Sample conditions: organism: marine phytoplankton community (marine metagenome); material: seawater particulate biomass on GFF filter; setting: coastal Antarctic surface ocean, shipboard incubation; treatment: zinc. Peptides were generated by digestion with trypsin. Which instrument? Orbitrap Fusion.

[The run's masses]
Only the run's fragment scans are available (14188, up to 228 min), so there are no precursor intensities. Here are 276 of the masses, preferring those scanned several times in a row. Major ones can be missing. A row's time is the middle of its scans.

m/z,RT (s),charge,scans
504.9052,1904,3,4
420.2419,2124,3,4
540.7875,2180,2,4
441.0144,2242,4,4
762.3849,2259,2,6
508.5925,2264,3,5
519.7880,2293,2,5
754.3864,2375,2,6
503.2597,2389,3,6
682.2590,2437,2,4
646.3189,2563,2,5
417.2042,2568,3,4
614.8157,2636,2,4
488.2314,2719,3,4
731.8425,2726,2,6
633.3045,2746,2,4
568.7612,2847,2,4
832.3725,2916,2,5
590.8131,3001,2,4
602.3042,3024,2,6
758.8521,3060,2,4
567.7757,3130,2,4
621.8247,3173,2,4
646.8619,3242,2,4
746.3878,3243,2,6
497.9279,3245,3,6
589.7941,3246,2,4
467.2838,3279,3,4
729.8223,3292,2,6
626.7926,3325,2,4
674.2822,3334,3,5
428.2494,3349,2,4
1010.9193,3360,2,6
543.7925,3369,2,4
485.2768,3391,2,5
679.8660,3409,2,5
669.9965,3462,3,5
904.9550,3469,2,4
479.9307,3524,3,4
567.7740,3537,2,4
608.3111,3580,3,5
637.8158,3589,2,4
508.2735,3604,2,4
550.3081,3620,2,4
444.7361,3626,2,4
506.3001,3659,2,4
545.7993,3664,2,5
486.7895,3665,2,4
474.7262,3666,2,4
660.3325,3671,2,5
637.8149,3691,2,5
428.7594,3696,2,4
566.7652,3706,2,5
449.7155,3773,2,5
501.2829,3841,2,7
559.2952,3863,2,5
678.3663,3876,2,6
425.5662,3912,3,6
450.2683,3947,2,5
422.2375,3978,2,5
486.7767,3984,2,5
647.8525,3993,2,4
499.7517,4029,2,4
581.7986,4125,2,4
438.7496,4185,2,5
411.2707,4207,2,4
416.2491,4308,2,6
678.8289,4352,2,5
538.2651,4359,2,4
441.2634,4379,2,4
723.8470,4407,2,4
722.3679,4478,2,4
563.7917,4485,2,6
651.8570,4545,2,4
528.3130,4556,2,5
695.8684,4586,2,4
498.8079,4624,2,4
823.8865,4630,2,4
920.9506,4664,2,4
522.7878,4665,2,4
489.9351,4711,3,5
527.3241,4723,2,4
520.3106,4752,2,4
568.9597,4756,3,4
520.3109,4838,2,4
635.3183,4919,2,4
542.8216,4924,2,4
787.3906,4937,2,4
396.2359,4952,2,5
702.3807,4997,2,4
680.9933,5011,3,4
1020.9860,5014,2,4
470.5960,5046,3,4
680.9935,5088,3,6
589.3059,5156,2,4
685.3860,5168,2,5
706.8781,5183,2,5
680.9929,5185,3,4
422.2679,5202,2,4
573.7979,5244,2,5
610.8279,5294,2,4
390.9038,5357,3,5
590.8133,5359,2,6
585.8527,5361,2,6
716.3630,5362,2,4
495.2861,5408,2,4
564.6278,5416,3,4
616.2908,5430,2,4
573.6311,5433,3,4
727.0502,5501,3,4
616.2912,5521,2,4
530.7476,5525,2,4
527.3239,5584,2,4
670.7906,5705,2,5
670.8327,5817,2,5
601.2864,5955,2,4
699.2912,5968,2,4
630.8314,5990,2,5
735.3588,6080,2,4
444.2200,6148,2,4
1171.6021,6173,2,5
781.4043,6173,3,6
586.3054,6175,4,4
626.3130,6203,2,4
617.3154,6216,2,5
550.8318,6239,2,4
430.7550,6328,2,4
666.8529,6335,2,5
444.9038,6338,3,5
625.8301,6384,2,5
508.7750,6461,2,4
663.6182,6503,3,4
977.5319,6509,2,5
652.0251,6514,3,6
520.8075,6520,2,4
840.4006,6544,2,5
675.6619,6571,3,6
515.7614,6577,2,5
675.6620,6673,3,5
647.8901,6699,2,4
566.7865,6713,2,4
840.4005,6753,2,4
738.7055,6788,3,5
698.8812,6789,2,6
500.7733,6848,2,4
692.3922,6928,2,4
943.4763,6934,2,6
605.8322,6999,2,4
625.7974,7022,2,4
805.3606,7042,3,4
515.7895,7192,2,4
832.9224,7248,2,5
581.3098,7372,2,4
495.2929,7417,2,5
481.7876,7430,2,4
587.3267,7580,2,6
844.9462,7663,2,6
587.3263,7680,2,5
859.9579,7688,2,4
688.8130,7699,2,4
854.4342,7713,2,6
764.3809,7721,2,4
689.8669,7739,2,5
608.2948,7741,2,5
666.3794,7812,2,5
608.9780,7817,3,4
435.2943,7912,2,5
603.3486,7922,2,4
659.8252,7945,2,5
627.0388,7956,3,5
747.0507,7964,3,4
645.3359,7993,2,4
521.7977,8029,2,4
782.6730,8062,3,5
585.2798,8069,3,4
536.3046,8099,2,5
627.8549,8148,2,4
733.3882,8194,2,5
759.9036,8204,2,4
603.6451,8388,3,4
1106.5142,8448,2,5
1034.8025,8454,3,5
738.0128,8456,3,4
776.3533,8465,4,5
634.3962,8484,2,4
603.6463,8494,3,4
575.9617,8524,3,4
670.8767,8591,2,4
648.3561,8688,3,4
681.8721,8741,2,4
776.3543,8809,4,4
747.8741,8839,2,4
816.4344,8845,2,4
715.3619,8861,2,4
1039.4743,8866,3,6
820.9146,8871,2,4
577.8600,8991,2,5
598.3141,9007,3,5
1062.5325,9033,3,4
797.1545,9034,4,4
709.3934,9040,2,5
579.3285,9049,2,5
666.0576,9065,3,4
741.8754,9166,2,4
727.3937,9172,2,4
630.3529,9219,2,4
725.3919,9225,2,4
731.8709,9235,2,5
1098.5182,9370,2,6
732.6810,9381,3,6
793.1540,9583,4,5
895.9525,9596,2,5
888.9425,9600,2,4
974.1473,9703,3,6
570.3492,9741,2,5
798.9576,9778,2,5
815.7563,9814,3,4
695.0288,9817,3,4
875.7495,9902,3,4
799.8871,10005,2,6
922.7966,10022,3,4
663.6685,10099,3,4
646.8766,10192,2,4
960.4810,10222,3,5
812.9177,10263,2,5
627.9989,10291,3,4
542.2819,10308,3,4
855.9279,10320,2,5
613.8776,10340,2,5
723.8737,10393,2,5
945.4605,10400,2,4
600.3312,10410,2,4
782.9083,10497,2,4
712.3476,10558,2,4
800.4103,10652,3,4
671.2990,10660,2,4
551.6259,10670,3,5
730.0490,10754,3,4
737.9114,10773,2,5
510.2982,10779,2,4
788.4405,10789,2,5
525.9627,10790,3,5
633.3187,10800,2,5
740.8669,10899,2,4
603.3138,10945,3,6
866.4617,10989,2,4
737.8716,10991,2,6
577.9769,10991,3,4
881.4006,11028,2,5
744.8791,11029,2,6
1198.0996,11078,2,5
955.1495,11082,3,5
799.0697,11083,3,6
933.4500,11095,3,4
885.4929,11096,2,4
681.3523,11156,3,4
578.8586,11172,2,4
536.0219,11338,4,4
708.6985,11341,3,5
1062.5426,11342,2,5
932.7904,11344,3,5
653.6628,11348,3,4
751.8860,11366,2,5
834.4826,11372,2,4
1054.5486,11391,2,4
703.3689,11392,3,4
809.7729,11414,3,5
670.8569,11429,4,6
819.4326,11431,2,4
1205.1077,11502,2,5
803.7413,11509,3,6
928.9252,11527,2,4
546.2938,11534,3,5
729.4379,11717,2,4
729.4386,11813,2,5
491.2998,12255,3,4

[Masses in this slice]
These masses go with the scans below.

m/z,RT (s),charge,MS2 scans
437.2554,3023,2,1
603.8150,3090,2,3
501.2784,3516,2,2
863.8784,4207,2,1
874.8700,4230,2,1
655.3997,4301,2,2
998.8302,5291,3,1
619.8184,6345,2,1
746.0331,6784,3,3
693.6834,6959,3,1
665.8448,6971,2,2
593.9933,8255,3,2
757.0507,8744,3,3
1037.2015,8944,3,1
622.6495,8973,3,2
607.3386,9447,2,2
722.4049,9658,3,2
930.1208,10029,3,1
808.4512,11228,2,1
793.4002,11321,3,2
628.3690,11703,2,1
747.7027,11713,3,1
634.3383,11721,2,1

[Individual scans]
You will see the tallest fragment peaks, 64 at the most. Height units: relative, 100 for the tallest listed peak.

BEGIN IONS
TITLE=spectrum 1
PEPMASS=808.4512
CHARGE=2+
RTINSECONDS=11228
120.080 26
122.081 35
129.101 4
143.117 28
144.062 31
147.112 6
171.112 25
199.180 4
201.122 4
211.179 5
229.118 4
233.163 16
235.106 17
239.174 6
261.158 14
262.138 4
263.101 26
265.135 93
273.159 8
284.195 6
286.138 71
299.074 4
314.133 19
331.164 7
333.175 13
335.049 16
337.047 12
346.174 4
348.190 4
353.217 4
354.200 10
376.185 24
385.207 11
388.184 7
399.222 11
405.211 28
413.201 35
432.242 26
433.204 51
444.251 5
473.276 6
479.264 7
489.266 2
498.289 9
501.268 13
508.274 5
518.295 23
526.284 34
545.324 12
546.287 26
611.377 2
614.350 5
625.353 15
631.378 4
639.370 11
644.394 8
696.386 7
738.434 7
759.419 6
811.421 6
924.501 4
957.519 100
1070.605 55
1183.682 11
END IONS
Annotated peaks: 957.52 is y9 | 286.14 is b3 | 1070.61 is y10 | 433.20 is b4 | 413.20 is internal-PTDV | 526.28 is internal-PTDVI | 405.21 is a4 | 143.12 is a2 | 120.08 is imm(F) | 546.29 is b5 | 263.10 is internal-DF | 432.24 is y4 | 171.11 is b2 | 376.19 is internal-IDF | 518.30 is a5 | 314.13 is internal-PTD | 235.11 is internal-DF-CO | 233.16 is internal-FI-CO | 625.35 is internal-PTDVIV | 261.16 is internal-FI | 333.18 is y3 | 545.32 is y5 | 399.22 is internal-IVAD | 1183.68 is y11 | 644.39 is y6 | 479.26 is y9^2 | 147.11 is y1 | 759.42 is y7 | 284.20 is internal-IVA | 129.10 is y1-H2O | 201.12 is internal-ID-CO | 262.14 is y2 | 229.12 is internal-ID | 489.27 is internal-IDFI
Possible peptides:
1) GIDFILPTDVIVADK - near certain, 99%

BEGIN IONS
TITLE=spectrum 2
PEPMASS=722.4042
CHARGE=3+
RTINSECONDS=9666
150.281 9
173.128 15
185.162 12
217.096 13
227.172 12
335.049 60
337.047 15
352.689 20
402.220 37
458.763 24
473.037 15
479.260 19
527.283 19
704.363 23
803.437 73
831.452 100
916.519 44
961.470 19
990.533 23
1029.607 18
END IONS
Annotated peaks: 831.45 is y9 | 803.44 is b7 | 916.52 is b8 | 402.22 is b7^2 | 458.76 is b8^2 | 704.36 is b6 | 352.69 is b6^2 | 479.26 is b4 | 527.28 is internal-PSSAAL | 1029.61 is b9 | 227.17 is internal-LL
Possible peptides:
1) VHELPQVLLFSAPSSAALASK - very likely, 90%

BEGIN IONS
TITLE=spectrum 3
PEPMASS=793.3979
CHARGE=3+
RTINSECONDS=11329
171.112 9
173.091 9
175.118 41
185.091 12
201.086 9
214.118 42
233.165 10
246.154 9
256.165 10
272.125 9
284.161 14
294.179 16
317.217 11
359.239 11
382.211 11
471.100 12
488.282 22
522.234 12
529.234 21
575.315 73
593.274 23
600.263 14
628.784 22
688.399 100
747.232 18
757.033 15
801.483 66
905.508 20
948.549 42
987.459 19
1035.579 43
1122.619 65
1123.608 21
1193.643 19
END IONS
Annotated peaks: 688.40 is y6 | 575.32 is y5 | 801.48 is y7 | 1122.62 is y10 | 1035.58 is y9 | 214.12 is b3 | 948.55 is y8 | 175.12 is y1 | 593.27 is b12^2 | 488.28 is y4 | 628.78 is b13^2 | 529.23 is b6 | 1193.64 is y11 | 600.26 is b7 | 359.24 is y3 | 246.15 is y2 | 272.13 is internal-AAE | 201.09 is internal-AE | 173.09 is internal-AE-CO
Possible peptides:
1) AAAEDAAKEEAQASSFILSELAR - near certain, 99%

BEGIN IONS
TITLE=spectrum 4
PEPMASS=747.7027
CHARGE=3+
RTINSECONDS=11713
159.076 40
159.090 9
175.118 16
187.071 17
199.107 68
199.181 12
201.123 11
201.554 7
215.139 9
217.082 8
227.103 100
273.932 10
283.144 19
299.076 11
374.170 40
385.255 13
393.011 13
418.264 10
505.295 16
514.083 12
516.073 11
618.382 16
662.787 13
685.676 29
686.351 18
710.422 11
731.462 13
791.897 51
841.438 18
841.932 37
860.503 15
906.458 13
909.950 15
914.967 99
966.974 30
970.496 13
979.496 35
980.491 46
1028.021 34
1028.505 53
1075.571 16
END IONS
Annotated peaks: 914.97 is y16^2 | 791.90 is y14^2 | 374.17 is internal-PEF | 159.08 is a2 | 979.50 is y17^2 | 1028.02 is y18^2 | 685.68 is y18^3 | 841.44 is y15^2 | 187.07 is b2 | 505.30 is y5 | 618.38 is y6 | 860.50 is y8 | 731.46 is y7 | 906.46 is y16-NH3^2 | 970.50 is y17-H2O^2 | 201.12 is y4-NH3^2 | 418.26 is y4
Possible peptides:
1) DAPEFVEQSVEQEILSTGIK with a sodium ion in place of a proton (+21.982 Da); the site is not settled - very likely, 90%

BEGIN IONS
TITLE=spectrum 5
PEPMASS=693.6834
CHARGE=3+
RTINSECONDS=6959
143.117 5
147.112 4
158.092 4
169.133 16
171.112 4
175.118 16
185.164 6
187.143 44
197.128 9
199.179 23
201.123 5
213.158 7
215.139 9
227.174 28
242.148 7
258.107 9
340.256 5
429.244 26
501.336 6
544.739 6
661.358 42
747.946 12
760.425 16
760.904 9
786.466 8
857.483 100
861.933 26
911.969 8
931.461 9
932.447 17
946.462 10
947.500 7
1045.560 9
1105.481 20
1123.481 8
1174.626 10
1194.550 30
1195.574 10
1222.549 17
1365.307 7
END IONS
Annotated peaks: 857.48 is y9 | 187.14 is internal-TL-CO | 661.36 is y7 | 1194.55 is a13 | 861.93 is y18^2 | 429.24 is y9^2 | 1105.48 is b12-H2O | 1222.55 is b13 | 760.43 is y8 | 169.13 is internal-VP-CO | 175.12 is y1 | 258.11 is b3 | 215.14 is internal-TL | 197.13 is internal-VP | 1123.48 is b12 | 143.12 is internal-LG-CO | 201.12 is internal-IS | 158.09 is y1-NH3 | 171.11 is internal-LG
Possible peptides:
1) GAEVSDTGSPISVPVGTGTLGR + a sodium ion in place of a proton (+21.982 Da) (site open) - toss-up, 40%

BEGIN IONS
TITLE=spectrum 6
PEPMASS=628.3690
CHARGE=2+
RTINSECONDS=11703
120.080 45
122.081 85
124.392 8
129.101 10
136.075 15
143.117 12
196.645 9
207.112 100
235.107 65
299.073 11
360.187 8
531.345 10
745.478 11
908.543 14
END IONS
Annotated peaks: 207.11 is a2 | 235.11 is b2 | 120.08 is imm(F) | 136.08 is imm(Y) | 908.54 is y8 | 745.48 is y7 | 531.35 is y5 | 129.10 is y1-H2O
Possible peptides:
1) SFIYTILGLTK - very likely, 90%

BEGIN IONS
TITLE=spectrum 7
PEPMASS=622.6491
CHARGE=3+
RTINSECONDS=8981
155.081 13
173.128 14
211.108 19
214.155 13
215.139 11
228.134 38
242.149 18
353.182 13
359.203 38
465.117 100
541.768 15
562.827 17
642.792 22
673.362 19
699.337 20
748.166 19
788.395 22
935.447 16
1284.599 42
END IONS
Annotated peaks: 1284.60 is y11 | 359.20 is y3 | 228.13 is b2 | 788.40 is y7 | 642.79 is y11^2 | 699.34 is y12^2 | 211.11 is b2-NH3 | 673.36 is y6 | 242.15 is internal-QL | 935.45 is y8 | 541.77 is y9^2 | 214.16 is internal-QL-CO
Possible peptides:
1) VQQLLSDFFN[Deamidated]GKEPSR - near certain, 99%

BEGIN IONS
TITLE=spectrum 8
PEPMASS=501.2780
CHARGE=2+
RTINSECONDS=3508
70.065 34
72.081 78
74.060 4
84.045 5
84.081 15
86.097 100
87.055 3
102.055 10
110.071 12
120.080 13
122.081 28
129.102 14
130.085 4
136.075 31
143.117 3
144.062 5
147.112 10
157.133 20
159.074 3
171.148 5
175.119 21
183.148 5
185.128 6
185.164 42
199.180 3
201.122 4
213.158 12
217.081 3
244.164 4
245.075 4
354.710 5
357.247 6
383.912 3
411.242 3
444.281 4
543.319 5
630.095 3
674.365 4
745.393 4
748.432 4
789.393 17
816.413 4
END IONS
Annotated peaks: 86.10 is imm(L/I) | 72.08 is imm(V) | 185.16 is a2 | 70.07 is imm(P) | 789.39 is y7 | 84.08 is imm(K-NH3) | 129.10 is y1-H2O | 213.16 is b2 | 147.11 is y1 | 102.06 is imm(E) | 357.25 is y3 | 84.05 is imm(E-H2O) | 674.37 is y6 | 130.09 is y1-NH3 | 74.06 is imm(T) | 444.28 is y4 | 217.08 is internal-DT
Possible peptides:
1) VLDTESPIK - near certain, 98%

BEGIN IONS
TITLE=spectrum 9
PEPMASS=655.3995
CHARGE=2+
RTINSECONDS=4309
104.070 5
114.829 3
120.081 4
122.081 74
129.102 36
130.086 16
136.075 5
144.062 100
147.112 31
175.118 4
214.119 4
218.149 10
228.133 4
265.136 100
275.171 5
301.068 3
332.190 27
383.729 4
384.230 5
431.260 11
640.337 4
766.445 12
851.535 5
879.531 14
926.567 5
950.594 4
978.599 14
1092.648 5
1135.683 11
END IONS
Annotated peaks: 129.10 is y1-H2O | 147.11 is y1 | 332.19 is y4 | 130.09 is y1-NH3 | 879.53 is b8 | 978.60 is b9 | 766.45 is b7 | 431.26 is y5 | 218.15 is y2 | 926.57 is y10 | 275.17 is y3 | 384.23 is b3 | 851.54 is a8 | 1092.65 is b11 | 383.73 is b7^2 | 214.12 is internal-VGG | 228.13 is b2
Possible peptides:
1) VQRPLTAIVGGAK - near certain, 99%

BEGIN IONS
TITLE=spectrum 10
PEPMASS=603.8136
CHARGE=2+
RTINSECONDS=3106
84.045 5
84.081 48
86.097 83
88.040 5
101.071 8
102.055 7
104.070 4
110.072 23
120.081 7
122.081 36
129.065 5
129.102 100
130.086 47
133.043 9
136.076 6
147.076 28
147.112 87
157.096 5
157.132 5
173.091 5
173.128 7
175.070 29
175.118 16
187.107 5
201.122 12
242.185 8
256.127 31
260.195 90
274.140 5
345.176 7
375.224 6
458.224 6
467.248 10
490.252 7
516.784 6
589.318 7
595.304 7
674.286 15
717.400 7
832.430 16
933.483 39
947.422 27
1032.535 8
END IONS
Annotated peaks: 129.10 is y1-H2O | 260.20 is y2 | 147.11 is y1 | 86.10 is imm(L/I) | 84.08 is imm(K-NH3) | 130.09 is y1-NH3 | 933.48 is y8 | 256.13 is b3-H2O | 175.07 is b2 | 147.08 is a2 | 947.42 is b9 | 832.43 is y7 | 201.12 is internal-VT | 467.25 is y8^2 | 242.19 is y2-H2O | 173.13 is internal-VT-CO | 345.18 is internal-TDK | 589.32 is y5 | 595.30 is p-NH3^2 | 717.40 is y6 | 490.25 is y4 | 375.22 is y3 | 516.78 is y9^2 | 458.22 is internal-DKVD | 274.14 is b3 | 187.11 is internal-SV | 88.04 is imm(D)
Possible peptides:
1) SSVTDKVDDLK - near certain, 99%

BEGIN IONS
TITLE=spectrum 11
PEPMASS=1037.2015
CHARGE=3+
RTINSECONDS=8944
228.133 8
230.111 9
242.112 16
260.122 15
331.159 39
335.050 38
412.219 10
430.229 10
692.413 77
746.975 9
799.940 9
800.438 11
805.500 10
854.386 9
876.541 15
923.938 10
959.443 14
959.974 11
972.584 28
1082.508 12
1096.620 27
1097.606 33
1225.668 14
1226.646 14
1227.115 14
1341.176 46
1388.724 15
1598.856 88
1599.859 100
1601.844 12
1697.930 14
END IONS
Annotated peaks: 1599.86 is y14 isotope | 1598.86 is y14 | 692.41 is y6 | 331.16 is b4 | 1096.62 is y10 | 242.11 is b3-H2O | 876.54 is y8 | 1388.72 is y12 | 260.12 is b3 | 1697.93 is y15 | 1226.65 is y23^2 | 1225.67 is y11 | 800.44 is y14^2 isotope | 805.50 is y7 | 412.22 is b5-H2O | 430.23 is b5 | 799.94 is y14^2 | 230.11 is internal-TGA | 228.13 is internal-GAV
Possible peptides:
1) TTGAVLDSGDGVTHTVPIYEGYALPHAVLR - very likely, 90%

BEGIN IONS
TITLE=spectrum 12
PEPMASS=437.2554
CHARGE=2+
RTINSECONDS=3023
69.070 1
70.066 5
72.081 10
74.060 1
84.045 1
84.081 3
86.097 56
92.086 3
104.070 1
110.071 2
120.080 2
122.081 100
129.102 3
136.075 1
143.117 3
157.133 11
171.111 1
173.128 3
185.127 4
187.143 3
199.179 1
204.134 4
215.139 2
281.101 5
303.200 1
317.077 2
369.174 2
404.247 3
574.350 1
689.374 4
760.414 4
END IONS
Annotated peaks: 86.10 is imm(L/I) | 157.13 is a2 | 72.08 is imm(V) | 204.13 is y2 | 185.13 is b2 | 760.41 is y8 | 689.37 is y7 | 129.10 is y1-H2O | 84.08 is imm(K-NH3) | 143.12 is internal-GI-CO | 404.25 is y4 | 187.14 is internal-IT-CO | 215.14 is internal-IT | 303.20 is y3 | 171.11 is internal-GI | 574.35 is y6 | 74.06 is imm(T)
Possible peptides:
1) IADGITVGK - very likely, 95%

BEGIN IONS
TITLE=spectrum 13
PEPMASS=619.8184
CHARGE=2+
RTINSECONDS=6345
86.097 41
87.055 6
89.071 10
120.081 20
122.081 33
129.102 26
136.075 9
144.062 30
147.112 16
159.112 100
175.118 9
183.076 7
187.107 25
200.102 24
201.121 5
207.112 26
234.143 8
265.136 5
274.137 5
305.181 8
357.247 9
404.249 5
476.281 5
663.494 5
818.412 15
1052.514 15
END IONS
Annotated peaks: 159.11 is a2 | 86.10 is imm(L/I) | 129.10 is y1-H2O | 187.11 is b2 | 120.08 is imm(F) | 147.11 is y1 | 818.41 is y8 | 1052.51 is y10 | 234.14 is y2 | 305.18 is y3 | 274.14 is b3 | 404.25 is y4
Possible peptides:
1) SVSFDDIAVASK - near certain, 99%

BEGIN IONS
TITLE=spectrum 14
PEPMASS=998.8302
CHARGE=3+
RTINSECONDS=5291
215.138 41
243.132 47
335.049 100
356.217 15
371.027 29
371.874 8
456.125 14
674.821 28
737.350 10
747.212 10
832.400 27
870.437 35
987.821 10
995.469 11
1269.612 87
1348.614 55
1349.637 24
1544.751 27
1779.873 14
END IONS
Annotated peaks: 1269.61 is y23^2 | 1348.61 is y13 | 243.13 is b2 | 215.14 is a2 | 674.82 is y13^2 | 1544.75 is y15 | 832.40 is y8 | 356.22 is b3 | 995.47 is y9
Possible peptides:
1) ELLTPEQYNKPHPVPANAYGATYGAHR - very likely, 90%

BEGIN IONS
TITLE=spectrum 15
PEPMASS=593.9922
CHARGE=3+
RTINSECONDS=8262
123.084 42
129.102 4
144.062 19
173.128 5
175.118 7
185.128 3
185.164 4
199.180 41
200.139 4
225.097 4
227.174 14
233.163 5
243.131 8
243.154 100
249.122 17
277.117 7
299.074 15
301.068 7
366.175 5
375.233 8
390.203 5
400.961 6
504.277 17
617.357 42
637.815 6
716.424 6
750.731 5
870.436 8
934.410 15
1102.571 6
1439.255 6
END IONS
Annotated peaks: 617.36 is y5 | 199.18 is a2 | 504.28 is y4 | 227.17 is b2 | 375.23 is y3 | 175.12 is y1 | 716.42 is y6 | 366.18 is internal-DIH
Possible peptides:
1) LIDIHSPSNSVLESLR - very likely, 90%

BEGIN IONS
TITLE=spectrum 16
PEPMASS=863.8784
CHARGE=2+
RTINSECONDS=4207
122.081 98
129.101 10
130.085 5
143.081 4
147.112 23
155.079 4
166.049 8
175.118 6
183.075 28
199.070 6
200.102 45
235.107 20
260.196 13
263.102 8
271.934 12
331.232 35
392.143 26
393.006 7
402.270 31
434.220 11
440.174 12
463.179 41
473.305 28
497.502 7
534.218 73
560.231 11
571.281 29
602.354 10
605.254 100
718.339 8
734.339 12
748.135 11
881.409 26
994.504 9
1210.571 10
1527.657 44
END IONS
Annotated peaks: 200.10 is b2 | 1527.66 is y13 | 571.28 is y5 | 183.08 is b2-NH3 | 881.41 is y7 | 147.11 is y1 | 734.34 is y6 | 434.22 is y4 | 1210.57 is y10 | 129.10 is y1-H2O | 994.50 is y8 | 130.09 is y1-NH3
Possible peptides:
1) AQSDDSELFYHEGTK - near certain, 99%

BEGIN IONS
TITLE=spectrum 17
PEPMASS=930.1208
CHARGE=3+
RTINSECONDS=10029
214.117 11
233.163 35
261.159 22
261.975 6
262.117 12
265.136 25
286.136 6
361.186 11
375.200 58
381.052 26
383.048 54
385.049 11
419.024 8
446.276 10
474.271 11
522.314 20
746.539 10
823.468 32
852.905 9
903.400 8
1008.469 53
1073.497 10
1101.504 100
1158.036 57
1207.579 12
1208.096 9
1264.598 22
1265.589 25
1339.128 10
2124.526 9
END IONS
Annotated peaks: 1101.50 is y20^2 | 375.20 is b3 | 1158.04 is y21^2 | 1008.47 is y18^2 | 233.16 is a2 | 823.47 is y7 | 1264.60 is y23^2 | 261.16 is b2 | 522.31 is y4 | 1207.58 is y22^2 | 262.12 is internal-FN | 474.27 is b4 | 214.12 is internal-NV | 361.19 is internal-FNV | 446.28 is a4 | 852.91 is y15^2
Possible peptides:
1) IFNVLGEPVDELGPC[Carbamidomethyl]TSDSTLPIHR plus a sodium ion in place of a proton (+21.982 Da), site not determined - toss-up, 40%

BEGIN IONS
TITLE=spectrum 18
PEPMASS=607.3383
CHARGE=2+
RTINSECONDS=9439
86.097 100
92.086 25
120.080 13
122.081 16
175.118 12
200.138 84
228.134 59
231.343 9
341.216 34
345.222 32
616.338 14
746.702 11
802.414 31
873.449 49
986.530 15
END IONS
Annotated peaks: 86.10 is imm(L/I) | 200.14 is a2 | 228.13 is b2 | 873.45 is y8 | 341.22 is b3 | 345.22 is y3 | 802.41 is y7 | 986.53 is y9 | 616.34 is y6 | 175.12 is y1
Possible peptides:
1) NLIAWGVDGLR - near certain, 99%

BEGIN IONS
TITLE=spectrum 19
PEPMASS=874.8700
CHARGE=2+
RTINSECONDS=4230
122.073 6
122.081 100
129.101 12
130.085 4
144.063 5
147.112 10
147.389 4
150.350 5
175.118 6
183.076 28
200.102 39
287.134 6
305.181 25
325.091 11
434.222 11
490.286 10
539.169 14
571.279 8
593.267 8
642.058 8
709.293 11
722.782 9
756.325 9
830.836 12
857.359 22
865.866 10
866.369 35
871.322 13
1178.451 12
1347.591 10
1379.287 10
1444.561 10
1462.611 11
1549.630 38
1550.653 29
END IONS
Against scan 16, the neutral mass is about 21.98 Da heavier. The peaks in common include that scan's b2, y1, y4 and y5. Shifted by that mass: that scan's y13 to 1549.63.
Annotated peaks: 200.10 is b2 | 1549.63 is y13 | 183.08 is b2-NH3 | 305.18 is y3 | 539.17 is b5 | 830.84 is y14-NH3^2 | 1178.45 is b10 | 129.10 is y1-H2O | 434.22 is y4 | 1462.61 is y12 | 865.87 is p-H2O^2 | 1444.56 is b12 | 1347.59 is y11 | 147.11 is y1 | 722.78 is b12^2 | 571.28 is y5 | 287.13 is b3 | 130.09 is y1-NH3
Possible peptides:
1) AQSDDSELFYHEGTK plus a sodium ion in place of a proton (+21.982 Da), site not determined - very likely, 90%

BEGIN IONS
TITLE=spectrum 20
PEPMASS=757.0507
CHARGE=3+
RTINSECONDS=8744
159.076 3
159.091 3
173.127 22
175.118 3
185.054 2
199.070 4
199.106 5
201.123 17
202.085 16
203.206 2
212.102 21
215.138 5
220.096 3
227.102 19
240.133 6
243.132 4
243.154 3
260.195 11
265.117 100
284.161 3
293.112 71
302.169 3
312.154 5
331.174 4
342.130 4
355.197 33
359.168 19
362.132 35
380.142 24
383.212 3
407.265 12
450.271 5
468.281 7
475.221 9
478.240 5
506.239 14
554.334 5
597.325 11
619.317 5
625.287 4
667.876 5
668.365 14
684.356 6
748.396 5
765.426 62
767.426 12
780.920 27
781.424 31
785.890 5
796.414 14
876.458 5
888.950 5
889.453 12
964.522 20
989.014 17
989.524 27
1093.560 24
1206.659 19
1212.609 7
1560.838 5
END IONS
Annotated peaks: no ion series assigned
Possible peptides: none found

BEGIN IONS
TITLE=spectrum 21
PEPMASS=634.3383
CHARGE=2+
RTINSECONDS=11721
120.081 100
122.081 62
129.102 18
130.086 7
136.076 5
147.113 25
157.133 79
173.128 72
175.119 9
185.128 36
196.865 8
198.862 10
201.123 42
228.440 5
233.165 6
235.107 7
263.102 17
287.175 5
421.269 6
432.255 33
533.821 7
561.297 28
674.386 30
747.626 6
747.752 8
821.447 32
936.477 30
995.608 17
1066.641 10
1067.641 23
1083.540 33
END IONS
Annotated peaks: 120.08 is imm(F) | 157.13 is a2 | 173.13 is internal-SL-CO | 201.12 is internal-SL | 185.13 is b2 | 1083.54 is y9 | 432.26 is y4 | 821.45 is y7 | 936.48 is y8 | 674.39 is y6 | 561.30 is y5 | 263.10 is internal-FD | 175.12 is y1 | 235.11 is internal-FD-CO
Possible peptides:
1) ALFDFLEGSLR - near certain, 99%

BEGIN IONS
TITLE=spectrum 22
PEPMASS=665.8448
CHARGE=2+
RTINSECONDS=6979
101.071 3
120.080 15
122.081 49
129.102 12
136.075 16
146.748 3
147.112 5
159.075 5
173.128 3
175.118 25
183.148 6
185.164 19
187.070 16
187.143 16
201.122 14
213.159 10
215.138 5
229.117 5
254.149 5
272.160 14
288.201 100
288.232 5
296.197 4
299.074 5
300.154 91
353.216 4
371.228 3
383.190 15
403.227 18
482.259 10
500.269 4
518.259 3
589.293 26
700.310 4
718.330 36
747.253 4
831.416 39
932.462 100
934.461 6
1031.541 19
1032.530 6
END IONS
Annotated peaks: 288.20 is y2 | 932.46 is y8 | 300.15 is b3 | 831.42 is y7 | 718.33 is y6 | 589.29 is y5 | 175.12 is y1 | 185.16 is internal-LV-CO | 403.23 is y3 | 187.07 is b2 | 187.14 is internal-TI-CO | 201.12 is internal-VT | 272.16 is a3 | 482.26 is b5-H2O | 213.16 is internal-LV | 215.14 is internal-TI | 159.08 is a2 | 229.12 is internal-DL | 500.27 is b5 | 518.26 is y4 | 173.13 is internal-VT-CO
Possible peptides:
1) ADLVTIEADDIR - near certain, 99%

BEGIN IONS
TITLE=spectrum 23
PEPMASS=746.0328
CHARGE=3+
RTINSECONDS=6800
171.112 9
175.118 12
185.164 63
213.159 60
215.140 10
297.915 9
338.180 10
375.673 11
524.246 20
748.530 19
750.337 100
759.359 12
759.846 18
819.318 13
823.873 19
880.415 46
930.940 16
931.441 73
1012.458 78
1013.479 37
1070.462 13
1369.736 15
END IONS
Annotated peaks: 750.34 is y6 | 1012.46 is y17^2 | 185.16 is a2 | 213.16 is b2 | 880.42 is y15^2 | 524.25 is y4 | 823.87 is y14^2 | 930.94 is y16^2 | 375.67 is y6^2 | 215.14 is internal-TI | 338.18 is y2
Possible peptides:
1) LVYTIEAYAPSQKPEGERY and a sodium ion in place of a proton (+21.982 Da), position not fixed by the fragments - toss-up, 40%

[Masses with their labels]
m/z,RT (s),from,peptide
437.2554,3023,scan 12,IADGITVGK
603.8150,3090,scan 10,SSVTDKVDDLK
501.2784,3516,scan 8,VLDTESPIK
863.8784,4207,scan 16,AQSDDSELFYHEGTK
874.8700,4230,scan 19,"AQSDDSELFYHEGTK plus a sodium ion in place of a proton (+21.982 Da), site not determined"
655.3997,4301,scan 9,VQRPLTAIVGGAK
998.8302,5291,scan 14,ELLTPEQYNKPHPVPANAYGATYGAHR
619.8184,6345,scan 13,SVSFDDIAVASK
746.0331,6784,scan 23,"LVYTIEAYAPSQKPEGERY and a sodium ion in place of a proton (+21.982 Da), position not fixed by the fragments (only a guess)"
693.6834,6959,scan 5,"GAEVSDTGSPISVPVGTGTLGR, carrying a sodium ion in place of a proton (+21.982 Da) at an undetermined site (only a guess)"
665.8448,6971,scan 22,ADLVTIEADDIR
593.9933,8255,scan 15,LIDIHSPSNSVLESLR
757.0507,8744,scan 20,unknown
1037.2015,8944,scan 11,TTGAVLDSGDGVTHTVPIYEGYALPHAVLR
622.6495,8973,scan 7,VQQLLSDFFN[Deamidated]GKEPSR
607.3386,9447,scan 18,NLIAWGVDGLR
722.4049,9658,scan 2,VHELPQVLLFSAPSSAALASK
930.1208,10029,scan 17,"IFNVLGEPVDELGPC[Carbamidomethyl]TSDSTLPIHR plus a sodium ion in place of a proton (+21.982 Da), site not determined (only a guess)"
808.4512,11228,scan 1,GIDFILPTDVIVADK
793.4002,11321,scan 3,AAAEDAAKEEAQASSFILSELAR
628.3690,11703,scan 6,SFIYTILGLTK
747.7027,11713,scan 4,DAPEFVEQSVEQEILSTGIK + a sodium ion in place of a proton (+21.982 Da) (site open)
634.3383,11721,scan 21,ALFDFLEGSLR